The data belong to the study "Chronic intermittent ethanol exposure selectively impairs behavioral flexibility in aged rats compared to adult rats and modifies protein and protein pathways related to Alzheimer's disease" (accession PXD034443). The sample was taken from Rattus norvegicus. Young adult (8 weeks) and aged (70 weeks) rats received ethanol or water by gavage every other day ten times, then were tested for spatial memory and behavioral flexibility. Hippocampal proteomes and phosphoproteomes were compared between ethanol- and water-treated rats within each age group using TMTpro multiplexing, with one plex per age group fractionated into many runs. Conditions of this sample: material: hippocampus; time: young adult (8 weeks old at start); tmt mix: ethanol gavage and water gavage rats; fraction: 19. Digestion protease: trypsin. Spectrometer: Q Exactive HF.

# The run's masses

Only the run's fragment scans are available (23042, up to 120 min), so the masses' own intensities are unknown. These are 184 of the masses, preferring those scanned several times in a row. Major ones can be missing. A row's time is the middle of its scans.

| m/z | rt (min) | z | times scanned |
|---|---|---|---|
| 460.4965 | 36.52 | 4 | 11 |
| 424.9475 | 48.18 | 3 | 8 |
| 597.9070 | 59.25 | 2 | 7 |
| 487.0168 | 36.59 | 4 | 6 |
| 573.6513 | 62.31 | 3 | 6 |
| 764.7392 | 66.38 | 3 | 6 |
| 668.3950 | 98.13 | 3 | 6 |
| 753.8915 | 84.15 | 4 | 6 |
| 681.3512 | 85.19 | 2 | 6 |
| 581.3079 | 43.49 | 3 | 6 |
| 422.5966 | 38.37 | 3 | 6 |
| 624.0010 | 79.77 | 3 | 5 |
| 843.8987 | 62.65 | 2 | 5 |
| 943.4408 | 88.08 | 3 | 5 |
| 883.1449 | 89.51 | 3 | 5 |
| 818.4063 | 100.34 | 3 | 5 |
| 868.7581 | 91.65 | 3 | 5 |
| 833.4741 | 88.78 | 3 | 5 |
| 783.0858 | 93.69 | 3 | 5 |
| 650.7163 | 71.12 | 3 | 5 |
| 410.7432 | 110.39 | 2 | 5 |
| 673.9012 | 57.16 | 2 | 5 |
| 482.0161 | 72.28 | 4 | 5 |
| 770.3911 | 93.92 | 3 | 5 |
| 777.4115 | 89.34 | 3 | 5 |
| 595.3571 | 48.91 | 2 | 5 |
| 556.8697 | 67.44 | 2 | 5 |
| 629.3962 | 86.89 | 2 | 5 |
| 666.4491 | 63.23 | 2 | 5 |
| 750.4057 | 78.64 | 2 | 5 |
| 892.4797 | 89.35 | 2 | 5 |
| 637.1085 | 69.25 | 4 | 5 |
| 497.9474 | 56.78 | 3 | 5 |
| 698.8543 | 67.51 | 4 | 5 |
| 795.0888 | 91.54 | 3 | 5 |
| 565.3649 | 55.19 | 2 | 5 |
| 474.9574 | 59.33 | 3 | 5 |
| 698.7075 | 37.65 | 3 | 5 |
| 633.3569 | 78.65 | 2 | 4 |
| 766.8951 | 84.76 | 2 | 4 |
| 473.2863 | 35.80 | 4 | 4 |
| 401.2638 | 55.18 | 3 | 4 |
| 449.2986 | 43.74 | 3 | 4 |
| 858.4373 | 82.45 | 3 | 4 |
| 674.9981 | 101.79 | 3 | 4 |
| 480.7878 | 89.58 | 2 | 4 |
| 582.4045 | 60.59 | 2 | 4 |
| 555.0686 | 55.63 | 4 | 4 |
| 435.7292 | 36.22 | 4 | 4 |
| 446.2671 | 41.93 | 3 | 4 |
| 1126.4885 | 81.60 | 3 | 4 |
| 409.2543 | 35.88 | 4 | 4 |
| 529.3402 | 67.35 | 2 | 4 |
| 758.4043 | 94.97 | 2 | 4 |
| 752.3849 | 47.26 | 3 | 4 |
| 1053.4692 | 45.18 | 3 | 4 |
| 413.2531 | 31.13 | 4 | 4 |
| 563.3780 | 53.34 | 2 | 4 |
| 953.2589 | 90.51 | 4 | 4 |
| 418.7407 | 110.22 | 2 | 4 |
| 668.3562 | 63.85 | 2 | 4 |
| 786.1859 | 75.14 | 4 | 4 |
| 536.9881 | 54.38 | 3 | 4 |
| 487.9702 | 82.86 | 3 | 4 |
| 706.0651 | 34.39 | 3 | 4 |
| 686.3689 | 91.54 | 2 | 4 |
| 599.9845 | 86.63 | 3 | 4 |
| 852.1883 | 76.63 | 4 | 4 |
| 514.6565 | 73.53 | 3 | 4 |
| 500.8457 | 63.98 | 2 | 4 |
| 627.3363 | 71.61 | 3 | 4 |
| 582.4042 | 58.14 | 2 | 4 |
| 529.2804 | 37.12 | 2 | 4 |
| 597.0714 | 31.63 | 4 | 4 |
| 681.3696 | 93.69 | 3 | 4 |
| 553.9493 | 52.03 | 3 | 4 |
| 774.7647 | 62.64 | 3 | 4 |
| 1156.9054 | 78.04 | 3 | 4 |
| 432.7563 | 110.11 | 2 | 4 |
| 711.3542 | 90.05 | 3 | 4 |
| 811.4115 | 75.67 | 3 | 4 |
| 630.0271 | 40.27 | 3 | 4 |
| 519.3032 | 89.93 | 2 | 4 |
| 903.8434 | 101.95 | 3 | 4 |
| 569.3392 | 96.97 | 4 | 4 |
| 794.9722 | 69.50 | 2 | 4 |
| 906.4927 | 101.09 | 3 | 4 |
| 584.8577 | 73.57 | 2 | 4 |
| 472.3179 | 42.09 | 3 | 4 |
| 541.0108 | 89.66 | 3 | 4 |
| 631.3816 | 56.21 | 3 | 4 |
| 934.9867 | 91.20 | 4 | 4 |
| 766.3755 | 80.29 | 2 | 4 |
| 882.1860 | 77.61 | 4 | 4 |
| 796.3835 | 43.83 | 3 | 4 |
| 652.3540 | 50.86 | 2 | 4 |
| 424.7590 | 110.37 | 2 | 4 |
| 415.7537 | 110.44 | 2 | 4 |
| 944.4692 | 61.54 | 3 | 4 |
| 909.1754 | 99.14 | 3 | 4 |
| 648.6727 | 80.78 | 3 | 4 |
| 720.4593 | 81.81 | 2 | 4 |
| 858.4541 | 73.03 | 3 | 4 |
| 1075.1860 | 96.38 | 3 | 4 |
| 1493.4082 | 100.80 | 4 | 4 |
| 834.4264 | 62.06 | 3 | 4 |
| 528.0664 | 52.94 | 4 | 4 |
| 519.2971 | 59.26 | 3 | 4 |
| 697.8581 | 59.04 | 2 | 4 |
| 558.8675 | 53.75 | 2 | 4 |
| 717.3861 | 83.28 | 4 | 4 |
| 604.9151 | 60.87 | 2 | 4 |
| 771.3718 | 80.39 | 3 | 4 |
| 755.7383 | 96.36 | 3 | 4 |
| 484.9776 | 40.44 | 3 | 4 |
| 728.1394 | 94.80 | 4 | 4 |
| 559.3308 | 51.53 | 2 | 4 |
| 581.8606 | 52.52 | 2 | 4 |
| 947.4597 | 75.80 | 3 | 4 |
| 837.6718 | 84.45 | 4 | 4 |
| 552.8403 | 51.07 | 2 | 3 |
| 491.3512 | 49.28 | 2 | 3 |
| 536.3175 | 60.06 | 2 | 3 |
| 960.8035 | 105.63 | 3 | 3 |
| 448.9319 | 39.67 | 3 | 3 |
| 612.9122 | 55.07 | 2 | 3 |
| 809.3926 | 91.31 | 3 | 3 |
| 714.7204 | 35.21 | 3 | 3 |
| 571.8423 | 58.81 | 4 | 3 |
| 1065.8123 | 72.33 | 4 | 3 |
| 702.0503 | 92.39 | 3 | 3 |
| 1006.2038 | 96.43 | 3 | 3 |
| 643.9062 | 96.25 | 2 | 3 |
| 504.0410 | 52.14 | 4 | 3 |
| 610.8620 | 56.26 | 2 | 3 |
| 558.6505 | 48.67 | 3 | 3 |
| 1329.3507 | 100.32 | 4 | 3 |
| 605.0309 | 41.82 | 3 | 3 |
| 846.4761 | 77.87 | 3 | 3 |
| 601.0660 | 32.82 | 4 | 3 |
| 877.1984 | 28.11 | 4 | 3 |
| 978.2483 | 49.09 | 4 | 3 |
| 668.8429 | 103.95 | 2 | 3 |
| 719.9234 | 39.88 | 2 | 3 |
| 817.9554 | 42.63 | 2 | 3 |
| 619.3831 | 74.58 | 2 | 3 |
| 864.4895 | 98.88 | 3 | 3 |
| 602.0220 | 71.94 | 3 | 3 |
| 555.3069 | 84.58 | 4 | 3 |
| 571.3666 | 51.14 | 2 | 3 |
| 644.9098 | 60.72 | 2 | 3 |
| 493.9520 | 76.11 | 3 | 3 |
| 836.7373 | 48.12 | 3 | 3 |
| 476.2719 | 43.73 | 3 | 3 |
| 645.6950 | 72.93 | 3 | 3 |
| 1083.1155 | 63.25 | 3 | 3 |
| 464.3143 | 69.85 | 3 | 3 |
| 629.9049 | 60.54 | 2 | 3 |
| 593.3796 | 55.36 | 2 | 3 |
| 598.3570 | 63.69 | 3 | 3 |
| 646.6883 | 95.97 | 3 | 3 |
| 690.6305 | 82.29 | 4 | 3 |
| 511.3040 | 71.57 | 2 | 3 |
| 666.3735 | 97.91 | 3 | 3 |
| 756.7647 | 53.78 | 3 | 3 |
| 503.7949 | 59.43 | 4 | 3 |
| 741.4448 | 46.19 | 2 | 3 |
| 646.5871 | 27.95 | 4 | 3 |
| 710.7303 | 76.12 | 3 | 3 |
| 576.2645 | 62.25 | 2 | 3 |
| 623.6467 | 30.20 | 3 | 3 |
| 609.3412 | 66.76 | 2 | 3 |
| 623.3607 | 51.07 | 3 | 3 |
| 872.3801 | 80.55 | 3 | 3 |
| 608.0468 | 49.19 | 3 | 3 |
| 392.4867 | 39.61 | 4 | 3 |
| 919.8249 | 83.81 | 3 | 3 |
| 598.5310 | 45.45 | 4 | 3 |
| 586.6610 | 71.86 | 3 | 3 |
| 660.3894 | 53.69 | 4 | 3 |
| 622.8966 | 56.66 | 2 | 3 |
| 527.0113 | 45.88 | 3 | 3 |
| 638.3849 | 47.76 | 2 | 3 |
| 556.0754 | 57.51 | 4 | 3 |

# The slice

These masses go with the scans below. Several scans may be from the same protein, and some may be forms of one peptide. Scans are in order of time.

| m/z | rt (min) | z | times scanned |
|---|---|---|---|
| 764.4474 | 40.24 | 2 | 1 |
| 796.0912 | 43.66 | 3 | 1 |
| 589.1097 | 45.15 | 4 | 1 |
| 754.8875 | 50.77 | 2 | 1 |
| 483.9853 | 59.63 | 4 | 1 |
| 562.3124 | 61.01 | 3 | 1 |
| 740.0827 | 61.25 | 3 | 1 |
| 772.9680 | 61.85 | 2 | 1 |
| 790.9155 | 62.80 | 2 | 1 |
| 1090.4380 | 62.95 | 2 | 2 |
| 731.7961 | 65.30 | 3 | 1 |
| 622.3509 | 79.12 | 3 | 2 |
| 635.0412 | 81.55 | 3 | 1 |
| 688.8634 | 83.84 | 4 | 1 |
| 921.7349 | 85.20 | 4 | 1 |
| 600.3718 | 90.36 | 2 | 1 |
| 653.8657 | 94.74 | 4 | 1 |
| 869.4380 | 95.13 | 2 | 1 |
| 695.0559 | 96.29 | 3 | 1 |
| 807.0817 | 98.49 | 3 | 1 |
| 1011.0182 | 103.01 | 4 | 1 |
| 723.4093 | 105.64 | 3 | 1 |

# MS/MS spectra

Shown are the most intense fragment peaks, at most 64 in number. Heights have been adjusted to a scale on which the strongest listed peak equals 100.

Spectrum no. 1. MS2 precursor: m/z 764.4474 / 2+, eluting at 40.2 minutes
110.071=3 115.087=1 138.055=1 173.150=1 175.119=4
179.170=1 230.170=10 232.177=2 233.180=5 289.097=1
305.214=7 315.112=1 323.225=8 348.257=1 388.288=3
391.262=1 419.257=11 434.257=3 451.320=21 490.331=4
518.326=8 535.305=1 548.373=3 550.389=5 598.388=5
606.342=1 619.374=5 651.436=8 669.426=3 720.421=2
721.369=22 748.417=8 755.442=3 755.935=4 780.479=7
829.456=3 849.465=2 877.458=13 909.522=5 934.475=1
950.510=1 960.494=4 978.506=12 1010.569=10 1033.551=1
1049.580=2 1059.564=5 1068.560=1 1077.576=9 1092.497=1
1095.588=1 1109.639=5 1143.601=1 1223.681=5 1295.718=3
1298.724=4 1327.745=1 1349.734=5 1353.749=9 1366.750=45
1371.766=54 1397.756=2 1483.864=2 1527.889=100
Best candidate: (+304.21)-NVTEETVK(+304.21) [confident]
Source protein: Phosphatidylinositol-3,4,5-trisphosphate-dependent Rac exchange factor 2 (Prex2, A0ABK0L6V7)
Fragment assignments:
| m/z | ion |
|---|---|
| 451.320 | y1 |
| 550.389 | y2 |
| 651.436 | y3 |
| 780.479 | y4 |
| 909.522 | y5 |
| 1010.569 | y6 |
| 1109.639 | y7 |
| 419.257 | b1 |
| 518.326 | b2 |
| 619.374 | b3 |
| 748.417 | b4 |
| 877.458 | b5 |
| 978.506 | b6 |
| 1077.576 | b7 |
| 960.494 | b6-18 |
| 1059.564 | b7-18 |
| 391.262 | a1 |
| 490.331 | a2 |
| 720.421 | a4 |
| 849.465 | a5 |
| 950.510 | a6 |
| 1049.580 | a7 |
| 755.442 | p-18^2 |
| 755.935 | p-17^2 |
| 1527.889 | p |
| 305.214 | whole tag |

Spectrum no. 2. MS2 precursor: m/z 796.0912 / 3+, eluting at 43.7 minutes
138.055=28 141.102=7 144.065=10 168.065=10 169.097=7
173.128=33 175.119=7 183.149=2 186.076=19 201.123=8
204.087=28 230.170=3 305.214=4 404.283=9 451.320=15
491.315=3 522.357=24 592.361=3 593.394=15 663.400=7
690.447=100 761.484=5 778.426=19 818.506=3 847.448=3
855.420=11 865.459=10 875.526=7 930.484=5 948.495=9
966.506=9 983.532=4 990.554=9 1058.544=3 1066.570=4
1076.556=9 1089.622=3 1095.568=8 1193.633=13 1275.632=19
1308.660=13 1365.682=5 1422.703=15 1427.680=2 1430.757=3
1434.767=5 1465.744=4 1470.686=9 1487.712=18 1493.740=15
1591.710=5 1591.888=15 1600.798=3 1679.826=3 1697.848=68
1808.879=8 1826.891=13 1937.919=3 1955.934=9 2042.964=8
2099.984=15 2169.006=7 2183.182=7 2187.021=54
Best candidate: (+304.21)-VSTADSTQVDGGAPAAK(+304.21) + O-linked sugar of composition HexNAc1 (+203.079 Da) (site open) [probable]
Source protein: Isoform L of Band 4.1-like protein 1 (Epb41l1, Q9WTP0-2) (or a close relative)
Fragment assignments:
| m/z | ion |
|---|---|
| 451.320 | y1 |
| 522.357 | y2 |
| 593.394 | y3 |
| 690.447 | y4 |
| 761.484 | y5 |
| 818.506 | y6 |
| 875.526 | y7 |
| 990.554 | y8 |
| 1089.622 | y9 |
| 404.283 | b1 |
| 491.315 | b2 |
| 592.361 | b3 |
| 663.400 | b4 |
| 778.426 | b5 |
| 865.459 | b6 |
| 966.506 | b7 |
| 1193.633 | b9 |
| 1308.660 | b10 |
| 1365.682 | b11 |
| 1422.703 | b12 |
| 1493.740 | b13 |
| 847.448 | b6-18 |
| 948.495 | b7-18 |
| 1076.556 | b8-18 |
| 1465.744 | a13 |
| 138.055 | ox HexNAc fragment |
| 144.065 | ox HexNAc fragment |
| 168.065 | ox HexNAc-2H2O |
| 186.076 | ox HexNAc-H2O |
| 204.087 | ox HexNAc |
| 2183.182 | Y0 |
| 141.102 | internal-AP-28 |
| 169.097 | internal-AP |
| 305.214 | whole tag |

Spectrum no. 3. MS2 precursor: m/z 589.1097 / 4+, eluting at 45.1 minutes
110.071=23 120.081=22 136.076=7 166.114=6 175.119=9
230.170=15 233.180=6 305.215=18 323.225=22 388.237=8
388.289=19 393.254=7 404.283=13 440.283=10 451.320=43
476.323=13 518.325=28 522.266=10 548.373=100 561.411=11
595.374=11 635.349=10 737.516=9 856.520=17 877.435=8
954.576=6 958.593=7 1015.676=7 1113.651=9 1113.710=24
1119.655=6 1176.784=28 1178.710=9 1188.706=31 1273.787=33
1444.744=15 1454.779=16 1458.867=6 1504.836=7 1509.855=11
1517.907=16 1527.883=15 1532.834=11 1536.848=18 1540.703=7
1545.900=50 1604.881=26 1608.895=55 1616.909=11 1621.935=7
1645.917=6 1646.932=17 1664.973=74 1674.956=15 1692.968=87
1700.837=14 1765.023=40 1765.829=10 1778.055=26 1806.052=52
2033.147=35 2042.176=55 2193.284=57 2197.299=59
Best candidate: (+304.21)-K(+304.21)PARPDQGSFLPK(+304.21) [confident]
Source protein: Isoform L of Band 4.1-like protein 1 (Epb41l1, Q9WTP0-2) (or a close relative)
Fragment assignments:
| m/z | ion |
|---|---|
| 451.320 | y1 |
| 548.373 | y2 |
| 1616.909 | y12 |
| 737.516 | b1 |
| 1273.787 | b6 |
| 1458.867 | b8 |
| 1545.900 | b9 |
| 1692.968 | b10 |
| 1806.052 | b11 |
| 1527.883 | b9-18 |
| 1674.956 | b10-18 |
| 1517.907 | a9 |
| 1664.973 | a10 |
| 1778.055 | a11 |
| 120.081 | imm(F) |
| 305.215 | whole tag |

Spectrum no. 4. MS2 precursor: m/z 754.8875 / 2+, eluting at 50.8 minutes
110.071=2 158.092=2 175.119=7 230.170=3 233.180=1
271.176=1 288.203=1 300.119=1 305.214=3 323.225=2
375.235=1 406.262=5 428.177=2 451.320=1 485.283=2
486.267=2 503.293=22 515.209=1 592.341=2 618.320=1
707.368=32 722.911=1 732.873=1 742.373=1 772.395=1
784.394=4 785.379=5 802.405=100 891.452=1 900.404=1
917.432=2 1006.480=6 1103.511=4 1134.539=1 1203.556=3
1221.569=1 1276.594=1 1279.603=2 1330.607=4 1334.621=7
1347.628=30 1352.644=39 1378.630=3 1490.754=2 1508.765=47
Best candidate: (+304.21)-TWDPSDQSLR [confident]
Source protein: Shisa family member 9 (Shisa9, A0A8I6ACW8)
Fragment assignments:
| m/z | ion |
|---|---|
| 175.119 | y1 |
| 288.203 | y2 |
| 375.235 | y3 |
| 503.293 | y4 |
| 618.320 | y5 |
| 802.405 | y7 |
| 917.432 | y8 |
| 1103.511 | y9 |
| 406.262 | b1 |
| 592.341 | b2 |
| 707.368 | b3 |
| 891.452 | b5 |
| 1006.480 | b6 |
| 1134.539 | b7 |
| 1221.569 | b8 |
| 158.092 | y1-17 |
| 271.176 | y2-17 |
| 485.283 | y4-18 |
| 486.267 | y4-17 |
| 784.394 | y7-18 |
| 785.379 | y7-17 |
| 900.404 | y8-17 |
| 1203.556 | b8-18 |
| 1508.765 | p |
| 300.119 | internal-DPS |
| 428.177 | internal-PSDQ |
| 515.209 | internal-PSDQS |
| 305.214 | whole tag |

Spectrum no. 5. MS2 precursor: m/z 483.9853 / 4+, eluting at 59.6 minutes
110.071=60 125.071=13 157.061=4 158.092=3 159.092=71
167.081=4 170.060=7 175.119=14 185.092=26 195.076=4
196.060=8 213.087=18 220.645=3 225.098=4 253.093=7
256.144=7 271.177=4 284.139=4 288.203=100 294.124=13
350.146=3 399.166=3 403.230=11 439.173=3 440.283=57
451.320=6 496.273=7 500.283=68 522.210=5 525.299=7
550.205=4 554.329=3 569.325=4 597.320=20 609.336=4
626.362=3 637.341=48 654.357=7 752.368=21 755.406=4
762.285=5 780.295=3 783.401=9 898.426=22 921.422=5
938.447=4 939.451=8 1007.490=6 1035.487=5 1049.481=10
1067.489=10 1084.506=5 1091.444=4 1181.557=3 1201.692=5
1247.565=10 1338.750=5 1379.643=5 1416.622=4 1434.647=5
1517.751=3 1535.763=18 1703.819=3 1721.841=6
Best candidate: (+304.21)-DPWYEWDHPDLR [confident]
Source protein: NADH dehydrogenase [ubiquinone] 1 beta subcomplex subunit 8, mitochondrial (Ndufb8, B2RYS8)
Fragment assignments:
| m/z | ion |
|---|---|
| 175.119 | y1 |
| 288.203 | y2 |
| 403.230 | y3 |
| 500.283 | y4 |
| 637.341 | y5 |
| 752.368 | y6 |
| 938.447 | y7 |
| 1067.489 | y8 |
| 1416.622 | y10 |
| 1181.557 | b6 |
| 158.092 | y1-17 |
| 271.177 | y2-17 |
| 921.422 | y7-17 |
| 1049.481 | y8-18 |
| 185.092 | internal-PD-28 |
| 213.087 | internal-PD |
| 225.098 | internal-DH-28 |
| 253.093 | internal-DH |
| 256.144 | internal-PW-28 |
| 284.139 | internal-PW |
| 350.146 | internal-DHP |
| 439.173 | internal-WDH |
| 110.071 | imm(H) |
| 159.092 | imm(W) |

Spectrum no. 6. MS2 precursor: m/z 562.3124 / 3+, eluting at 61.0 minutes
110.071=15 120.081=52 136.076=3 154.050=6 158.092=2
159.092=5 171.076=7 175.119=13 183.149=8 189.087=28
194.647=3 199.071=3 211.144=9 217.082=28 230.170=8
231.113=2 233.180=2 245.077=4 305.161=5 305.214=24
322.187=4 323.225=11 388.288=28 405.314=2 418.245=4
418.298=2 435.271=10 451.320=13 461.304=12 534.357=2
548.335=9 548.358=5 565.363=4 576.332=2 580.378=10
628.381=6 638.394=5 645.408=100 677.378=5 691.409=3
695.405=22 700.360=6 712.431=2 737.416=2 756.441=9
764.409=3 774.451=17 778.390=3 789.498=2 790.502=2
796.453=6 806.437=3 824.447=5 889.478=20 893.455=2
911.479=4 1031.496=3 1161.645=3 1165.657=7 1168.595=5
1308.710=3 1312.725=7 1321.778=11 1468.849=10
Best candidate: SEFK(+304.21)DEPLLFR [confident]
Source protein: Phosphatidylinositol-3,4,5-trisphosphate-dependent Rac exchange factor 2 (Prex2, A0ABK0L6V7)
Fragment assignments:
| m/z | ion |
|---|---|
| 175.119 | y1 |
| 322.187 | y2 |
| 435.271 | y3 |
| 548.358 | y4 |
| 645.408 | y5 |
| 774.451 | y6 |
| 889.478 | y7 |
| 1321.778 | y8 |
| 1468.849 | y9 |
| 217.082 | b2 |
| 796.453 | b4 |
| 911.479 | b5 |
| 158.092 | y1-17 |
| 305.161 | y2-17 |
| 418.245 | y3-17 |
| 628.381 | y5-17 |
| 756.441 | y6-18 |
| 199.071 | b2-18 |
| 189.087 | a2 |
| 183.149 | internal-PL-28 |
| 211.144 | internal-PL |
| 245.077 | internal-DE |
| 548.335 | internal-K(+304.21)D |
| 580.378 | internal-FK(+304.21) |
| 677.378 | internal-K(+304.21)DE |
| 695.405 | internal-FK(+304.21)D |
| 824.447 | internal-EFK(+304.21)D |
| 120.081 | imm(F) |
| 305.214 | whole tag |

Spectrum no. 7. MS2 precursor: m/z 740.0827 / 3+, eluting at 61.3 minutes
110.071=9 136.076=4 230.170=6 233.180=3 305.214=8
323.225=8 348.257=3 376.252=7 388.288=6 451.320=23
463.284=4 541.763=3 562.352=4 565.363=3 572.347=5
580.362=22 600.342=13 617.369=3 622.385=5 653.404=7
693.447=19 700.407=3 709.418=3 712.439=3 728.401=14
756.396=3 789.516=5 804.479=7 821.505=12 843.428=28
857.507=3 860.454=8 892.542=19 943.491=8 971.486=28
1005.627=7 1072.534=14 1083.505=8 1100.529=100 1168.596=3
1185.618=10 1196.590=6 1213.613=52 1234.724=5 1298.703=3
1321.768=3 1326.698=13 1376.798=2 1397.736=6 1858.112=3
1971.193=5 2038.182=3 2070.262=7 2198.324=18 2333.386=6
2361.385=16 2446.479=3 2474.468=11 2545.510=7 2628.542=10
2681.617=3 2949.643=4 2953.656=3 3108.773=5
Best candidate: (+304.21)-ASHQDQELLAQLEK(+304.21) [confident]
Source protein: Bicaudal D homolog 2 (Drosophila) (Bicd2, Q496Z1)
Fragment assignments:
| m/z | ion |
|---|---|
| 451.320 | y1 |
| 580.362 | y2 |
| 693.447 | y3 |
| 821.505 | y4 |
| 892.542 | y5 |
| 1005.627 | y6 |
| 376.252 | b1 |
| 463.284 | b2 |
| 600.342 | b3 |
| 728.401 | b4 |
| 843.428 | b5 |
| 971.486 | b6 |
| 1100.529 | b7 |
| 1213.613 | b8 |
| 1326.698 | b9 |
| 1397.736 | b10 |
| 562.352 | y2-18 |
| 804.479 | y4-17 |
| 1083.505 | b7-17 |
| 541.763 | b7-18^2 |
| 1196.590 | b8-17 |
| 348.257 | a1 |
| 572.347 | a3 |
| 700.407 | a4 |
| 943.491 | a6 |
| 1072.534 | a7 |
| 1185.618 | a8 |
| 1298.703 | a9 |
| 110.071 | imm(H) |
| 305.214 | whole tag |

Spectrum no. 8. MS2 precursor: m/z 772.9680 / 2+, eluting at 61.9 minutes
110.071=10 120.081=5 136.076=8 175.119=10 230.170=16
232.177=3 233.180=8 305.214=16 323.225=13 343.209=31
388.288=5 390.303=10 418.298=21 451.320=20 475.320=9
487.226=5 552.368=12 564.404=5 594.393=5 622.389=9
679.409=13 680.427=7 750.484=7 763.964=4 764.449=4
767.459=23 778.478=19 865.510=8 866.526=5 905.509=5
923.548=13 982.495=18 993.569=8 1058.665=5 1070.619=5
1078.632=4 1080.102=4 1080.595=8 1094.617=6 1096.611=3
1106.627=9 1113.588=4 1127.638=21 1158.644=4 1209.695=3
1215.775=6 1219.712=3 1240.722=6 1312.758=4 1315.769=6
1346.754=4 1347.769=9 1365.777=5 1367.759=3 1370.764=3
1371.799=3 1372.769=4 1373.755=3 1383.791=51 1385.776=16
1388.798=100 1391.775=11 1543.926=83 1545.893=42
Best candidate: (+304.21)-LGFGVSQTK(+304.21) [confident]
Source protein: N-acetylneuraminate lyase (Npl, Q66H59)
Fragment assignments:
| m/z | ion |
|---|---|
| 451.320 | y1 |
| 552.368 | y2 |
| 680.427 | y3 |
| 767.459 | y4 |
| 866.526 | y5 |
| 923.548 | y6 |
| 1070.619 | y7 |
| 1127.638 | y8 |
| 418.298 | b1 |
| 475.320 | b2 |
| 622.389 | b3 |
| 679.409 | b4 |
| 778.478 | b5 |
| 865.510 | b6 |
| 993.569 | b7 |
| 1094.617 | b8 |
| 390.303 | a1 |
| 594.393 | a3 |
| 750.484 | a5 |
| 763.964 | p-18^2 |
| 764.449 | p-17^2 |
| 120.081 | imm(F) |
| 305.214 | whole tag |

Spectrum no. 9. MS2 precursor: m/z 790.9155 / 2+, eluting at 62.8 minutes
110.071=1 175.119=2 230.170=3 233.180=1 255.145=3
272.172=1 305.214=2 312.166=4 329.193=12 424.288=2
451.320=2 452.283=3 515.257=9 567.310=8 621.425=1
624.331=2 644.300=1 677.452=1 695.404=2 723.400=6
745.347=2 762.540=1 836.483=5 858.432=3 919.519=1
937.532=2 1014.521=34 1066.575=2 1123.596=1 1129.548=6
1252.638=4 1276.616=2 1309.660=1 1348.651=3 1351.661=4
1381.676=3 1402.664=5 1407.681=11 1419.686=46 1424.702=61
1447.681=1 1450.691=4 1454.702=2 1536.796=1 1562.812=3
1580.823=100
Best candidate: (+304.21)-FDGVLTEGEGPR [confident]
Source protein: ERO1-like protein alpha (Ero1a, Q8R4A1)
Fragment assignments:
| m/z | ion |
|---|---|
| 175.119 | y1 |
| 272.172 | y2 |
| 329.193 | y3 |
| 515.257 | y5 |
| 644.300 | y6 |
| 745.347 | y7 |
| 858.432 | y8 |
| 1014.521 | y10 |
| 1129.548 | y11 |
| 452.283 | b1 |
| 567.310 | b2 |
| 624.331 | b3 |
| 723.400 | b4 |
| 836.483 | b5 |
| 937.532 | b6 |
| 1066.575 | b7 |
| 1123.596 | b8 |
| 1252.638 | b9 |
| 1309.660 | b10 |
| 255.145 | y2-17 |
| 312.166 | y3-17 |
| 919.519 | b6-18 |
| 424.288 | a1 |
| 695.404 | a4 |
| 1580.823 | p |
| 305.214 | whole tag |

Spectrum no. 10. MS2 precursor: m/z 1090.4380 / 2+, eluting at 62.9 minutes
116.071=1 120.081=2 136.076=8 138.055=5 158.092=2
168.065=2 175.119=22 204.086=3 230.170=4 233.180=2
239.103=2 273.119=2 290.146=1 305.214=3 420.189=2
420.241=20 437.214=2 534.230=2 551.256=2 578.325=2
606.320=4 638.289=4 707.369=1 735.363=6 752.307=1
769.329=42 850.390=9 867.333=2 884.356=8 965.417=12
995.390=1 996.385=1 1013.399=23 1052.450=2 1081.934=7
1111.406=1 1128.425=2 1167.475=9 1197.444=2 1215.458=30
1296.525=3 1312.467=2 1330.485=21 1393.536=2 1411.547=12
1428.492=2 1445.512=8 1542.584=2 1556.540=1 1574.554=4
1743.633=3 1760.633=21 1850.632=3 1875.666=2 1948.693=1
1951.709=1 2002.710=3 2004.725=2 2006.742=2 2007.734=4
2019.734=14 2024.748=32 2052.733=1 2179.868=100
Best candidate: (+304.21)-DWEDDSDEDMSNFDR [confident]
Source protein: Prostaglandin E synthase 3 (Ptges3, P83868)
Fragment assignments:
| m/z | ion |
|---|---|
| 175.119 | y1 |
| 290.146 | y2 |
| 437.214 | y3 |
| 551.256 | y4 |
| 638.289 | y5 |
| 769.329 | y6 |
| 884.356 | y7 |
| 1013.399 | y8 |
| 1128.425 | y9 |
| 1215.458 | y10 |
| 1330.485 | y11 |
| 1445.512 | y12 |
| 1574.554 | y13 |
| 1760.633 | y14 |
| 420.241 | b1 |
| 606.320 | b2 |
| 735.363 | b3 |
| 850.390 | b4 |
| 965.417 | b5 |
| 1052.450 | b6 |
| 1167.475 | b7 |
| 1296.525 | b8 |
| 1411.547 | b9 |
| 1542.584 | b10 |
| 158.092 | y1-17 |
| 273.119 | y2-17 |
| 420.189 | y3-17 |
| 534.230 | y4-17 |
| 752.307 | y6-17 |
| 867.333 | y7-17 |
| 995.390 | y8-18 |
| 1111.406 | y9-17 |
| 1197.444 | y10-18 |
| 1312.467 | y11-18 |
| 1428.492 | y12-17 |
| 1556.540 | y13-18 |
| 1393.536 | b9-18 |
| 578.325 | a2 |
| 707.369 | a3 |
| 1081.934 | p-17^2 |
| 2179.868 | p |
| 120.081 | imm(F) |
| 305.214 | whole tag |
| 996.385 | y8-18 13C |

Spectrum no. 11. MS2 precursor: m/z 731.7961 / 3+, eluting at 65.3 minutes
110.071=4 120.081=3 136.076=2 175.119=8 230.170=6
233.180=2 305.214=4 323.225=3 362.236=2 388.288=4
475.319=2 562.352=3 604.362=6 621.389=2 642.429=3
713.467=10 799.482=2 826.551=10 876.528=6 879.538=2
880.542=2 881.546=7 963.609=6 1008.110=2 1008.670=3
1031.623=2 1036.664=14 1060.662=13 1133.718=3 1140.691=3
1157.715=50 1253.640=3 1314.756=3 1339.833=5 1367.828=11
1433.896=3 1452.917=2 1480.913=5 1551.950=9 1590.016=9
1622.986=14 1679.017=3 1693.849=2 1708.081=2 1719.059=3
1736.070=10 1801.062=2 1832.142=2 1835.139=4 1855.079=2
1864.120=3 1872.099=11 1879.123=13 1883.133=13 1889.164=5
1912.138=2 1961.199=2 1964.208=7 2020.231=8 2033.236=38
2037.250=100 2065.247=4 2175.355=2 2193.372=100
Best candidate: (+304.21)-GLEK(+304.21)PPHLAALVLAR [confident]
Source protein: N-acylneuraminate cytidylyltransferase (Cmas, P69060)
Fragment assignments:
| m/z | ion |
|---|---|
| 175.119 | y1 |
| 642.429 | y6 |
| 713.467 | y7 |
| 826.551 | y8 |
| 963.609 | y9 |
| 1060.662 | y10 |
| 1157.715 | y11 |
| 1590.016 | y12 |
| 1719.059 | y13 |
| 1832.142 | y14 |
| 362.236 | b1 |
| 475.319 | b2 |
| 604.362 | b3 |
| 1036.664 | b4 |
| 1133.718 | b5 |
| 1367.828 | b7 |
| 1480.913 | b8 |
| 1551.950 | b9 |
| 1622.986 | b10 |
| 1736.070 | b11 |
| 1835.139 | b12 |
| 1140.691 | y11-17 |
| 1008.670 | a4 |
| 1339.833 | a7 |
| 1452.917 | a8 |
| 1708.081 | a11 |
| 2193.372 | p |
| 110.071 | imm(H) |
| 305.214 | whole tag |

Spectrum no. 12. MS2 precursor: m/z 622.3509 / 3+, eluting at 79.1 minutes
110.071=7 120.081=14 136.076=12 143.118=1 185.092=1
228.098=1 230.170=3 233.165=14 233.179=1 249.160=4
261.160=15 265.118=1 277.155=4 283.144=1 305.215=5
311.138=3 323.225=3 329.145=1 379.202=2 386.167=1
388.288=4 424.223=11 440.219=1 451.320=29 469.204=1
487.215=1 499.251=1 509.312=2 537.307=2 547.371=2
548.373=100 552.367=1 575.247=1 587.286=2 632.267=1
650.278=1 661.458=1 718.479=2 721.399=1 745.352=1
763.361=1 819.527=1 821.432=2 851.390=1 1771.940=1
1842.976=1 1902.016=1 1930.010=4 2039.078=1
Best candidate: LFYIYTSGTTGLPK(+304.21) [confident]
Source protein: Long-chain fatty acid transport protein 1 (Slc27a1, P97849)
Fragment assignments:
| m/z | ion |
|---|---|
| 451.320 | y1 |
| 548.373 | y2 |
| 661.458 | y3 |
| 718.479 | y4 |
| 819.527 | y5 |
| 261.160 | b2 |
| 424.223 | b3 |
| 537.307 | b4 |
| 233.165 | a2 |
| 509.312 | a4 |
| 249.160 | internal-YI-28 |
| 265.118 | internal-YT |
| 277.155 | internal-YI |
| 283.144 | internal-FY-28 |
| 311.138 | internal-FY |
| 440.219 | internal-YIY |
| 587.286 | internal-FYIY |
| 120.081 | imm(F) |
| 136.076 | imm(Y) |
| 305.215 | whole tag |

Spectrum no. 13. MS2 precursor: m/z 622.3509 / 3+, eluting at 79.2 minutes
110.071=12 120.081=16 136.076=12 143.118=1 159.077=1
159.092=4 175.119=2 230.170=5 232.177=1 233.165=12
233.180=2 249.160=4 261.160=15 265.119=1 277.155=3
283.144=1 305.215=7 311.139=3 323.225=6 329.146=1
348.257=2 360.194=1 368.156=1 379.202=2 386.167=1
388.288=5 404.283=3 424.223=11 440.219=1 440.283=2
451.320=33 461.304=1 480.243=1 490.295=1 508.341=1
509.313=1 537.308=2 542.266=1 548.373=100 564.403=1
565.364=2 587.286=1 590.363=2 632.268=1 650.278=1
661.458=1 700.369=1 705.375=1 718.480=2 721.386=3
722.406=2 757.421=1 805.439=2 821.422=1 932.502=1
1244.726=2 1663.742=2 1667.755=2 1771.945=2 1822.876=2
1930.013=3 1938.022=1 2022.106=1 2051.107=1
The same precursor as scan 12 and at about the same time. The peaks in common include that scan's b2, b3, b4, y1, y2, y3 and y4.
Best candidate: LFYIYTSGTTGLPK(+304.21) [confident]
Source protein: Long-chain fatty acid transport protein 1 (Slc27a1, P97849)
Fragment assignments:
| m/z | ion |
|---|---|
| 451.320 | y1 |
| 548.373 | y2 |
| 661.458 | y3 |
| 718.480 | y4 |
| 261.160 | b2 |
| 424.223 | b3 |
| 537.308 | b4 |
| 700.369 | b5 |
| 233.165 | a2 |
| 509.313 | a4 |
| 159.077 | internal-GT |
| 249.160 | internal-YI-28 |
| 265.119 | internal-YT |
| 277.155 | internal-YI |
| 283.144 | internal-FY-28 |
| 311.139 | internal-FY |
| 440.219 | internal-YIY |
| 587.286 | internal-FYIY |
| 120.081 | imm(F) |
| 136.076 | imm(Y) |
| 305.215 | whole tag |

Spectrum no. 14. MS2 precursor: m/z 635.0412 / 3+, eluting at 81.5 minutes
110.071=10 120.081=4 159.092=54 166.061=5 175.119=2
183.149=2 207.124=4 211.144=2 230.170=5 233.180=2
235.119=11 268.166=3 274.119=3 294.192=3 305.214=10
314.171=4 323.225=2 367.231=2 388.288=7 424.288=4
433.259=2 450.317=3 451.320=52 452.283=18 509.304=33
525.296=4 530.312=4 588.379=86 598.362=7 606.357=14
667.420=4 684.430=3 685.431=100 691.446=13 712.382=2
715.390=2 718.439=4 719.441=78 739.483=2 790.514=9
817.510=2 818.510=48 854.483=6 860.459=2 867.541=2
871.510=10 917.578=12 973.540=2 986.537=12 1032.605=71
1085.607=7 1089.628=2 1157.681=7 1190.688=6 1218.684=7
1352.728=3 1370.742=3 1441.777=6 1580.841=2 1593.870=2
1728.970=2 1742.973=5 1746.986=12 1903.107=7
Best candidate: (+304.21)-FGPLVVDWPHK(+304.21) [confident]
Source protein: Cytoplasmic polyadenylation element binding protein 2 (Cpeb2, A0ABK0LST5)
Fragment assignments:
| m/z | ion |
|---|---|
| 451.320 | y1 |
| 588.379 | y2 |
| 685.431 | y3 |
| 871.510 | y4 |
| 986.537 | y5 |
| 1085.607 | y6 |
| 433.259 | y8^3 |
| 452.283 | b1 |
| 509.304 | b2 |
| 606.357 | b3 |
| 719.441 | b4 |
| 818.510 | b5 |
| 917.578 | b6 |
| 1032.605 | b7 |
| 1218.684 | b8 |
| 667.420 | y3-18 |
| 854.483 | y4-17 |
| 424.288 | a1 |
| 691.446 | a4 |
| 790.514 | a5 |
| 1190.688 | a8 |
| 1903.107 | p |
| 183.149 | internal-PL-28 |
| 207.124 | internal-PH-28 |
| 211.144 | internal-PL |
| 235.119 | internal-PH |
| 268.166 | internal-GPL |
| 314.171 | internal-VVD |
| 367.231 | internal-GPLV |
| 110.071 | imm(H) |
| 120.081 | imm(F) |
| 159.092 | imm(W) |
| 305.214 | whole tag |

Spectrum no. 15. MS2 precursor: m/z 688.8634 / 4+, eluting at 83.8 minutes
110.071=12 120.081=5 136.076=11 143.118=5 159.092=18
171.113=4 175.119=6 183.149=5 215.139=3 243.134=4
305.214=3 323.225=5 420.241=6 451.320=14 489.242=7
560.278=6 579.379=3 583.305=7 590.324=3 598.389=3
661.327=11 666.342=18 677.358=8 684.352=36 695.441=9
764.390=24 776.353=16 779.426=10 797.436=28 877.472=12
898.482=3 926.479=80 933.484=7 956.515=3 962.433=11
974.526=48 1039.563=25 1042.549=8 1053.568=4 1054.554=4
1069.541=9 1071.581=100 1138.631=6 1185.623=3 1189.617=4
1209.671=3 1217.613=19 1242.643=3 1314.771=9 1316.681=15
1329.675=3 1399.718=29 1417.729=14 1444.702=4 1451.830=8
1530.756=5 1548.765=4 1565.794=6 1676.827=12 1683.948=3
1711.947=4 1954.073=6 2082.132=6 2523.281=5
Best candidate: (+304.21)-DYTIEIVAVDSGNPPLSSTNSLR [confident]
Source protein: Protocadherin 1 (Pcdh1, A0A8I5XVV3)
Fragment assignments:
| m/z | ion |
|---|---|
| 175.119 | y1 |
| 590.324 | y5 |
| 677.358 | y6 |
| 764.390 | y7 |
| 877.472 | y8 |
| 974.526 | y9 |
| 1071.581 | y10 |
| 1185.623 | y11 |
| 1242.643 | y12 |
| 1329.675 | y13 |
| 1444.702 | y14 |
| 420.241 | b1 |
| 583.305 | b2 |
| 684.352 | b3 |
| 797.436 | b4 |
| 926.479 | b5 |
| 1039.563 | b6 |
| 1138.631 | b7 |
| 1209.671 | b8 |
| 956.515 | y9-18 |
| 1053.568 | y10-18 |
| 1054.554 | y10-17 |
| 666.342 | b3-18 |
| 779.426 | b4-18 |
| 898.482 | a5 |
| 143.118 | internal-VA-28 |
| 171.113 | internal-VA |
| 215.139 | internal-TI |
| 243.134 | internal-IE |
| 136.076 | imm(Y) |
| 305.214 | whole tag |

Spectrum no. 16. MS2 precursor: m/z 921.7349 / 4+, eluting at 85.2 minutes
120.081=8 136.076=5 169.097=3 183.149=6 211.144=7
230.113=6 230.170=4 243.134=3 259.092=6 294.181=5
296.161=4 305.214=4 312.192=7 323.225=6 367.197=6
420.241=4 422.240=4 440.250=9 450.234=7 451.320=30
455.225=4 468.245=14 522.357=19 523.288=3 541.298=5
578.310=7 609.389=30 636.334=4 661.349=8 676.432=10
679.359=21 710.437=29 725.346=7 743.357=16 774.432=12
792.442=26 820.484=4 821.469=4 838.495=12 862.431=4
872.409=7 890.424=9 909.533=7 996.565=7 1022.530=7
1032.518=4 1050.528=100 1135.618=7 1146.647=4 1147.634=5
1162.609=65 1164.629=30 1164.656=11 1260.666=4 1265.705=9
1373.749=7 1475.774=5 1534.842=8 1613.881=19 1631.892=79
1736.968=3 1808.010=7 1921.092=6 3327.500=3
Best candidate: (+304.21)-DSATLEEIPLTQTSDFPPTATPASAQTSAK(+304.21) [confident]
Source protein: Protocadherin 1 (Pcdh1, A0A8I5XVV3)
Fragment assignments:
| m/z | ion |
|---|---|
| 451.320 | y1 |
| 522.357 | y2 |
| 609.389 | y3 |
| 710.437 | y4 |
| 838.495 | y5 |
| 909.533 | y6 |
| 996.565 | y7 |
| 1164.656 | y9 |
| 1265.705 | y10 |
| 1534.842 | y13 |
| 1631.892 | y14 |
| 420.241 | b1 |
| 578.310 | b3 |
| 679.359 | b4 |
| 792.442 | b5 |
| 1050.528 | b7 |
| 1260.666 | b9 |
| 1373.749 | b10 |
| 820.484 | y5-18 |
| 821.469 | y5-17 |
| 1146.647 | y9-18 |
| 1147.634 | y9-17 |
| 1613.881 | y14-18 |
| 661.349 | b4-18 |
| 774.432 | b5-18 |
| 1032.518 | b7-18 |
| 1022.530 | a7 |
| 169.097 | internal-PA |
| 183.149 | internal-IP-28 |
| 211.144 | internal-IP |
| 230.113 | internal-TQ |
| 243.134 | internal-LE |
| 259.092 | internal-EE |
| 294.181 | internal-PLT-18 |
| 296.161 | internal-PPT |
| 312.192 | internal-PLT |
| 367.197 | internal-PPTA |
| 440.250 | internal-PLTQ |
| 455.225 | internal-PASAQ |
| 468.245 | internal-PPTAT |
| 541.298 | internal-PLTQT |
| 120.081 | imm(F) |
| 305.214 | whole tag |

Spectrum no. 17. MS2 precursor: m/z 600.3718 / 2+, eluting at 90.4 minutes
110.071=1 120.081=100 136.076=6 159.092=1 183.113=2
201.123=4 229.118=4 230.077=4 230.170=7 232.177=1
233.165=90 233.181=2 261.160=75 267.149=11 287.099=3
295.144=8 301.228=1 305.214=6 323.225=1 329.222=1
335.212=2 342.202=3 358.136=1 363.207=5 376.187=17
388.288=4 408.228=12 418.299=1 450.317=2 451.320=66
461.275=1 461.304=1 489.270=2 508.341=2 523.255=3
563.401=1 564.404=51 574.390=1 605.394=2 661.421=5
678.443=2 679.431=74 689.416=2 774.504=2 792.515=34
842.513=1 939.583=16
Best candidate: LFFLDLK(+304.21) [confident]
Source protein: Long-chain fatty acid transport protein 1 (Slc27a1, P97849)
Fragment assignments:
| m/z | ion |
|---|---|
| 451.320 | y1 |
| 564.404 | y2 |
| 679.431 | y3 |
| 792.515 | y4 |
| 939.583 | y5 |
| 261.160 | b2 |
| 408.228 | b3 |
| 661.421 | y3-18 |
| 774.504 | y4-18 |
| 233.165 | a2 |
| 201.123 | internal-LD-28 |
| 229.118 | internal-LD |
| 267.149 | internal-FF-28 |
| 295.144 | internal-FF |
| 342.202 | internal-LDL |
| 376.187 | internal-FLD |
| 489.270 | internal-FLDL |
| 523.255 | internal-FFLD |
| 120.081 | imm(F) |
| 305.214 | whole tag |

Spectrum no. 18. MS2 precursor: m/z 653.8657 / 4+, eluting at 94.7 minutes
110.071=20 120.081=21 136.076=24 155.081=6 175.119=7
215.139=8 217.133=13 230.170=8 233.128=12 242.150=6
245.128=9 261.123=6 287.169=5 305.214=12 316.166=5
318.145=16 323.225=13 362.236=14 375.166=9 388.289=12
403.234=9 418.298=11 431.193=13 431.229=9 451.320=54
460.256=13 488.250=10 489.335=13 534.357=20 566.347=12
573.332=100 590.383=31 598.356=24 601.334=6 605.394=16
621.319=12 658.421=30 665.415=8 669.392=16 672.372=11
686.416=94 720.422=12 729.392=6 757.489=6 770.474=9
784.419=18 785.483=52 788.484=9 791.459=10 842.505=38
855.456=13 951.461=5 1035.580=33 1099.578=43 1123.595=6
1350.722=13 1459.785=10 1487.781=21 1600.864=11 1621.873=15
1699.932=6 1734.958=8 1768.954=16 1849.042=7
Best candidate: (+304.21)-GPNIVGPYGILQPFADAM(+15.99)K(+304.21) [confident]
Source protein: NADH-ubiquinone oxidoreductase chain 1 (Mt-nd1, P03889)
Fragment assignments:
| m/z | ion |
|---|---|
| 451.320 | y1 |
| 598.356 | y2 |
| 669.392 | y3 |
| 784.419 | y4 |
| 855.456 | y5 |
| 1099.578 | y7 |
| 362.236 | b1 |
| 573.332 | b3 |
| 686.416 | b4 |
| 785.483 | b5 |
| 842.505 | b6 |
| 534.357 | y2-64 |
| 605.394 | y3-64 |
| 720.422 | y4-64 |
| 791.459 | y5-64 |
| 1035.580 | y7-64 |
| 658.421 | a4 |
| 757.489 | a5 |
| 155.081 | internal-GP |
| 217.133 | internal-PF-28 |
| 233.128 | internal-PY-28 |
| 242.150 | internal-LQ |
| 245.128 | internal-PF |
| 261.123 | internal-PY |
| 316.166 | internal-PFA |
| 318.145 | internal-GPY |
| 375.166 | internal-GPYG |
| 431.193 | internal-PFAD |
| 431.229 | internal-PYGI |
| 672.372 | internal-PYGILQ |
| 120.081 | imm(F) |
| 136.076 | imm(Y) |
| 305.214 | whole tag |

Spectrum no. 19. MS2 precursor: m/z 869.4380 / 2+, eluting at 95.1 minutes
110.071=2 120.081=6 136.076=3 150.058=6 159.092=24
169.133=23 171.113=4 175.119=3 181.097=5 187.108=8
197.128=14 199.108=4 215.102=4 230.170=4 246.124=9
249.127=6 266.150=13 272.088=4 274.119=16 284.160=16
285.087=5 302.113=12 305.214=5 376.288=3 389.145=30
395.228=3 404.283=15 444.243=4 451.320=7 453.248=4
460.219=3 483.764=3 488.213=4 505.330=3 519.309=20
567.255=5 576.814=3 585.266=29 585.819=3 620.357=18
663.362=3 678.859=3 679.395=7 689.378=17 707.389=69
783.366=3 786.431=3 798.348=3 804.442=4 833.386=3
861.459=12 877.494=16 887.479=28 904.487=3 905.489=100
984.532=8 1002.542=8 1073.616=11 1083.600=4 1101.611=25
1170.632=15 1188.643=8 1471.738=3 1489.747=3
Best candidate: (+304.21)-VDTSPTPVSWDVM [confident]
Source protein: NADH dehydrogenase [ubiquinone] 1 beta subcomplex subunit 8, mitochondrial (Ndufb8, B2RYS8)
Fragment assignments:
| m/z | ion |
|---|---|
| 150.058 | y1 |
| 249.127 | y2 |
| 833.386 | y7 |
| 404.283 | b1 |
| 519.309 | b2 |
| 620.357 | b3 |
| 707.389 | b4 |
| 804.442 | b5 |
| 905.489 | b6 |
| 1002.542 | b7 |
| 1101.611 | b8 |
| 1188.643 | b9 |
| 1489.747 | b11 |
| 689.378 | b4-18 |
| 786.431 | b5-18 |
| 887.479 | b6-18 |
| 984.532 | b7-18 |
| 1083.600 | b8-18 |
| 1170.632 | b9-18 |
| 1471.738 | b11-18 |
| 376.288 | a1 |
| 679.395 | a4 |
| 877.494 | a6 |
| 1073.616 | a8 |
| 169.133 | internal-PV-28 |
| 171.113 | internal-PT-28 |
| 181.097 | internal-PT-18 |
| 187.108 | internal-VS |
| 197.128 | internal-PV |
| 199.108 | internal-PT |
| 215.102 | internal-DV |
| 246.124 | internal-SW-28 |
| 266.150 | internal-PVS-18 |
| 274.119 | internal-SW |
| 284.160 | internal-PVS |
| 302.113 | internal-WD |
| 389.145 | internal-SWD |
| 395.228 | internal-PTPV |
| 488.213 | internal-VSWD |
| 585.266 | internal-PVSWD |
| 159.092 | imm(W) |
| 305.214 | whole tag |

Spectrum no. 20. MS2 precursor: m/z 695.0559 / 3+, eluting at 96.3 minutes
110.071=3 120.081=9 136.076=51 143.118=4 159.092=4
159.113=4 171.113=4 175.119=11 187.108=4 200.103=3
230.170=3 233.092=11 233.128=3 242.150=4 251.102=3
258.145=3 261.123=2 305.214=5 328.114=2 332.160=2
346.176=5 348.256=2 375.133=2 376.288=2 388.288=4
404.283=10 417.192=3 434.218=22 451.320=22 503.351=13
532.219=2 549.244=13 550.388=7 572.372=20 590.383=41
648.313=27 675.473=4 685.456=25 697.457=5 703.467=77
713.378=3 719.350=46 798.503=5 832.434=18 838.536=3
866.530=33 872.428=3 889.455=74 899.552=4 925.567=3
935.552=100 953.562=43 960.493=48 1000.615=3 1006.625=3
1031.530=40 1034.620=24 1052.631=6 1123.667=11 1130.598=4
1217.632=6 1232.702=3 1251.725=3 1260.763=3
Best candidate: (+304.21)-VVSLYSVAAGLAVDC(+57.02)VR [confident]
Source protein: Bcl-2-related ovarian killer protein (Bok, Q792S6)
Fragment assignments:
| m/z | ion |
|---|---|
| 175.119 | y1 |
| 434.218 | y3 |
| 549.244 | y4 |
| 648.313 | y5 |
| 719.350 | y6 |
| 832.434 | y7 |
| 889.455 | y8 |
| 960.493 | y9 |
| 1031.530 | y10 |
| 1130.598 | y11 |
| 1217.632 | y12 |
| 404.283 | b1 |
| 503.351 | b2 |
| 590.383 | b3 |
| 703.467 | b4 |
| 866.530 | b5 |
| 953.562 | b6 |
| 1052.631 | b7 |
| 1123.667 | b8 |
| 1251.725 | b10 |
| 417.192 | y3-17 |
| 532.219 | y4-17 |
| 872.428 | y8-17 |
| 572.372 | b3-18 |
| 685.456 | b4-18 |
| 935.552 | b6-18 |
| 1034.620 | b7-18 |
| 376.288 | a1 |
| 675.473 | a4 |
| 838.536 | a5 |
| 925.567 | a6 |
| 143.118 | internal-VA-28 |
| 159.113 | internal-VS-28 |
| 171.113 | internal-VA |
| 187.108 | internal-VS |
| 200.103 | internal-AAG |
| 233.092 | internal-YS-18 |
| 242.150 | internal-VAA |
| 251.102 | internal-YS |
| 258.145 | internal-SVA |
| 375.133 | internal-VDC(+57.02) |
| 136.076 | imm(Y) |
| 305.214 | whole tag |

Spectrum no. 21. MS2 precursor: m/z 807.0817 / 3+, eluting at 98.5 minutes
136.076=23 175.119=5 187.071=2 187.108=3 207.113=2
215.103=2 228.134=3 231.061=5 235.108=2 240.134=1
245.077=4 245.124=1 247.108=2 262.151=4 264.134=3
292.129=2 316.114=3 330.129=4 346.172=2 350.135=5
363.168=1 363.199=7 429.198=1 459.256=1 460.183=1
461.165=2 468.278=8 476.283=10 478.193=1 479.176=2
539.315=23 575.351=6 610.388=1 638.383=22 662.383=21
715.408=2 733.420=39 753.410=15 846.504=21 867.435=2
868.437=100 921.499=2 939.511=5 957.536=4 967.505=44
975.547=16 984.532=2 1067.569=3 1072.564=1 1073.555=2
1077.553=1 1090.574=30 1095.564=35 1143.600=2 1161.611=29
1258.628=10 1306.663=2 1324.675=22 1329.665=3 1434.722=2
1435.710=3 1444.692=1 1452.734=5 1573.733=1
Best candidate: (+304.21)-YAVDDVQYADEIASVLTSR [confident]
Source protein: Xaa-Pro dipeptidase (Pepd, Q5I0D7)
Fragment assignments:
| m/z | ion |
|---|---|
| 175.119 | y1 |
| 262.151 | y2 |
| 363.199 | y3 |
| 476.283 | y4 |
| 575.351 | y5 |
| 662.383 | y6 |
| 733.420 | y7 |
| 846.504 | y8 |
| 975.547 | y9 |
| 1090.574 | y10 |
| 1161.611 | y11 |
| 1324.675 | y12 |
| 1452.734 | y13 |
| 468.278 | b1 |
| 539.315 | b2 |
| 638.383 | b3 |
| 753.410 | b4 |
| 868.437 | b5 |
| 967.505 | b6 |
| 1095.564 | b7 |
| 1258.628 | b8 |
| 1329.665 | b9 |
| 1444.692 | b10 |
| 1573.733 | b11 |
| 245.124 | y2-17 |
| 346.172 | y3-17 |
| 459.256 | y4-17 |
| 715.408 | y7-18 |
| 957.536 | y9-18 |
| 1072.564 | y10-18 |
| 1073.555 | y10-17 |
| 1143.600 | y11-18 |
| 1306.663 | y12-18 |
| 1434.722 | y13-18 |
| 1435.710 | y13-17 |
| 1077.553 | b7-18 |
| 610.388 | a3 |
| 939.511 | a6 |
| 1067.569 | a7 |
| 187.071 | internal-AD |
| 187.108 | internal-SV |
| 207.113 | internal-YA-28 |
| 215.103 | internal-VD |
| 228.134 | internal-VQ |
| 231.061 | internal-DD |
| 235.108 | internal-YA |
| 245.077 | internal-DE |
| 264.134 | internal-QY-28 |
| 292.129 | internal-QY |
| 316.114 | internal-ADE |
| 330.129 | internal-VDD |
| 350.135 | internal-YAD |
| 363.168 | internal-QYA |
| 429.198 | internal-VDDV |
| 478.193 | internal-QYAD |
| 479.176 | internal-YADE |
| 136.076 | imm(Y) |

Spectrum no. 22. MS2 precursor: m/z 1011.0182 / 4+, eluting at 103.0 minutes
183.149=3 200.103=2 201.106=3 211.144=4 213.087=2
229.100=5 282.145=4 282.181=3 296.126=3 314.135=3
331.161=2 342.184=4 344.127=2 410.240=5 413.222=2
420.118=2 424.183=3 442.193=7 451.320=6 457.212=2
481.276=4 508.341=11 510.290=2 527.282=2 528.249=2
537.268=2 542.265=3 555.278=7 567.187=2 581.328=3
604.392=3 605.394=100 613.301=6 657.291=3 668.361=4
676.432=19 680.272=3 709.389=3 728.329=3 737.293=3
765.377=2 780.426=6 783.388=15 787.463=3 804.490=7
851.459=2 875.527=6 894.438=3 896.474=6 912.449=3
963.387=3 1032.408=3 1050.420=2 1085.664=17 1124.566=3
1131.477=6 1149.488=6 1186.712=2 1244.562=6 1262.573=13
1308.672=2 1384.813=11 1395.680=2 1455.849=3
Best candidate: FC(+57.02)SGDLGPESVLPDTQLLDPMLAEAPTTPLAQAPGK(+304.21) [probable]
Source protein: Long-chain fatty acid transport protein 1 (Slc27a1, P97849)
Fragment assignments:
| m/z | ion |
|---|---|
| 451.320 | y1 |
| 508.341 | y2 |
| 605.394 | y3 |
| 676.432 | y4 |
| 804.490 | y5 |
| 875.527 | y6 |
| 1085.664 | y8 |
| 1186.712 | y9 |
| 1384.813 | y11 |
| 1455.849 | y12 |
| 567.187 | b5 |
| 680.272 | b6 |
| 737.293 | b7 |
| 963.387 | b9 |
| 1050.420 | b10 |
| 1149.488 | b11 |
| 1262.573 | b12 |
| 787.463 | y5-17 |
| 1032.408 | b10-18 |
| 1131.477 | b11-18 |
| 1244.562 | b12-18 |
| 183.149 | internal-LP-28 |
| 200.103 | internal-AQ |
| 201.106 | internal-PM-28 |
| 211.144 | internal-LP |
| 213.087 | internal-PD |
| 229.100 | internal-PM |
| 282.181 | internal-PLA |
| 296.126 | internal-PES-18 |
| 314.135 | internal-PES |
| 342.184 | internal-PML |
| 344.127 | internal-DPM |
| 410.240 | internal-PLAQ |
| 413.222 | internal-PMLA |
| 420.118 | internal-C(+57.02)SGD |
| 442.193 | internal-PDTQ |
| 457.212 | internal-LDPM |
| 481.276 | internal-PLAQA |
| 510.290 | internal-PTTPL |
| 542.265 | internal-PMLAE |
| 555.278 | internal-PDTQL |
| 581.328 | internal-PTTPLA |
| 613.301 | internal-PMLAEA |
| 668.361 | internal-PDTQLL |

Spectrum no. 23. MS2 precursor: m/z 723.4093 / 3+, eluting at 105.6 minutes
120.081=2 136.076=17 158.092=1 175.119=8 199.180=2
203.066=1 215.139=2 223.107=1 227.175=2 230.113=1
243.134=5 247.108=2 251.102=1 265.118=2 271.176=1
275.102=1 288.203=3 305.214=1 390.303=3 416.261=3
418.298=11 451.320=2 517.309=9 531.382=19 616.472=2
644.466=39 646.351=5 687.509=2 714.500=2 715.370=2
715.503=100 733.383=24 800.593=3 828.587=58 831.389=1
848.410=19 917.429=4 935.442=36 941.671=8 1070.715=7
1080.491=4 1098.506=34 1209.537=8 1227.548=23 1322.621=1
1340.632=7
Best candidate: (+304.21)-ILLALLEYSDSETQLR [confident]
Source protein: Phosphatidylinositol-3,4,5-trisphosphate-dependent Rac exchange factor 2 (Prex2, A0ABK0L6V7)
Fragment assignments:
| m/z | ion |
|---|---|
| 175.119 | y1 |
| 288.203 | y2 |
| 416.261 | y3 |
| 517.309 | y4 |
| 646.351 | y5 |
| 733.383 | y6 |
| 848.410 | y7 |
| 935.442 | y8 |
| 1098.506 | y9 |
| 1227.548 | y10 |
| 1340.632 | y11 |
| 418.298 | b1 |
| 531.382 | b2 |
| 644.466 | b3 |
| 715.503 | b4 |
| 828.587 | b5 |
| 941.671 | b6 |
| 1070.715 | b7 |
| 158.092 | y1-17 |
| 271.176 | y2-17 |
| 715.370 | y6-18 |
| 831.389 | y7-17 |
| 917.429 | y8-18 |
| 1080.491 | y9-18 |
| 1209.537 | y10-18 |
| 1322.621 | y11-18 |
| 390.303 | a1 |
| 616.472 | a3 |
| 687.509 | a4 |
| 800.593 | a5 |
| 199.180 | internal-LL-28 |
| 203.066 | internal-SD |
| 215.139 | internal-LE-28 |
| 223.107 | internal-YS-28 |
| 227.175 | internal-LL |
| 230.113 | internal-TQ |
| 243.134 | internal-LE |
| 251.102 | internal-YS |
| 136.076 | imm(Y) |
| 305.214 | whole tag |

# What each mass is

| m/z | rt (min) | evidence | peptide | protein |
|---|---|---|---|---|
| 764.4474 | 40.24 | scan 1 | (+304.21)-NVTEETVK(+304.21) | Prex2 |
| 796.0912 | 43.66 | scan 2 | (+304.21)-VSTADSTQVDGGAPAAK(+304.21) plus O-linked sugar of composition HexNAc1 (+203.079 Da), site not determined | Epb41l1 (or a close relative) |
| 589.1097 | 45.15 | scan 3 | (+304.21)-K(+304.21)PARPDQGSFLPK(+304.21) | Epb41l1 (or a close relative) |
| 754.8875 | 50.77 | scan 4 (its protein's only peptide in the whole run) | (+304.21)-TWDPSDQSLR | Shisa9 (rests on one peptide) |
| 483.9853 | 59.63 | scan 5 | (+304.21)-DPWYEWDHPDLR | Ndufb8 |
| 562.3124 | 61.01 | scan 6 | SEFK(+304.21)DEPLLFR | Prex2 |
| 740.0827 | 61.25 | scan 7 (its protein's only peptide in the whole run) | (+304.21)-ASHQDQELLAQLEK(+304.21) | Bicd2 (rests on one peptide) |
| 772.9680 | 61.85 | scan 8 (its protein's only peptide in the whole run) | (+304.21)-LGFGVSQTK(+304.21) | Npl (rests on one peptide) |
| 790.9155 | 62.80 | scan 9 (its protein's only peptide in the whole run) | (+304.21)-FDGVLTEGEGPR | Ero1a (rests on one peptide) |
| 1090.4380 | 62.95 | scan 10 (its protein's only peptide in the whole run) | (+304.21)-DWEDDSDEDMSNFDR | Ptges3 (rests on one peptide) |
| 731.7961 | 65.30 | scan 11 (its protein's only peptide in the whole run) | (+304.21)-GLEK(+304.21)PPHLAALVLAR | Cmas (rests on one peptide) |
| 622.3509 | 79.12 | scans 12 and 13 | LFYIYTSGTTGLPK(+304.21) | Slc27a1 |
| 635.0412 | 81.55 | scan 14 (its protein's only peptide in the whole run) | (+304.21)-FGPLVVDWPHK(+304.21) | Cpeb2 (rests on one peptide) |
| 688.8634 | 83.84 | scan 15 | (+304.21)-DYTIEIVAVDSGNPPLSSTNSLR | Pcdh1 |
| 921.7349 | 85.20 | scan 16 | (+304.21)-DSATLEEIPLTQTSDFPPTATPASAQTSAK(+304.21) | Pcdh1 |
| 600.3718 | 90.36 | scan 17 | LFFLDLK(+304.21) | Slc27a1 |
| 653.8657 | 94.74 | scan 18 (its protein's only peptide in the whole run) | (+304.21)-GPNIVGPYGILQPFADAM(+15.99)K(+304.21) | Mt-nd1 (rests on one peptide) |
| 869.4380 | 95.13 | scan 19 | (+304.21)-VDTSPTPVSWDVM | Ndufb8 |
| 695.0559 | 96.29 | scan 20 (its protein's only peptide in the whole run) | (+304.21)-VVSLYSVAAGLAVDC(+57.02)VR | Bok (rests on one peptide) |
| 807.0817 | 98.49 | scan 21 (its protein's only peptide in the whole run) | (+304.21)-YAVDDVQYADEIASVLTSR | Pepd (rests on one peptide) |
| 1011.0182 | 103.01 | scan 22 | FC(+57.02)SGDLGPESVLPDTQLLDPMLAEAPTTPLAQAPGK(+304.21) | Slc27a1 |
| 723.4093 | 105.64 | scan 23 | (+304.21)-ILLALLEYSDSETQLR | Prex2 |

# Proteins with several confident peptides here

- Scans 1, 6 and 23: 3 peptides of Phosphatidylinositol-3,4,5-trisphosphate-dependent Rac exchange factor 2 (Prex2, A0ABK0L6V7). These scans cover residues 56-63, 544-554 and 1239-1254 of its 1598 residues.
- Scans 2 and 3: 2 peptides of Isoform L of Band 4.1-like protein 1 (Epb41l1, Q9WTP0-2). These scans cover residues 950-962 and 1392-1408 of its 1551 residues. Each could also come from a close relative.
- Scans 5 and 19: 2 peptides of NADH dehydrogenase [ubiquinone] 1 beta subcomplex subunit 8, mitochondrial (Ndufb8, B2RYS8). These scans cover residues 87-98 and 117-129 of its 186 residues.
- Scans 12, 13, 17 and 22: 3 peptides of Long-chain fatty acid transport protein 1 (Slc27a1, P97849). These scans cover residues 203-238, 244-257 and 618-624 of its 646 residues.
- Scans 15 and 16: 2 peptides of Protocadherin 1 (Pcdh1, A0A8I5XVV3). These scans cover residues 464-486 and 1197-1226 of its 1231 residues.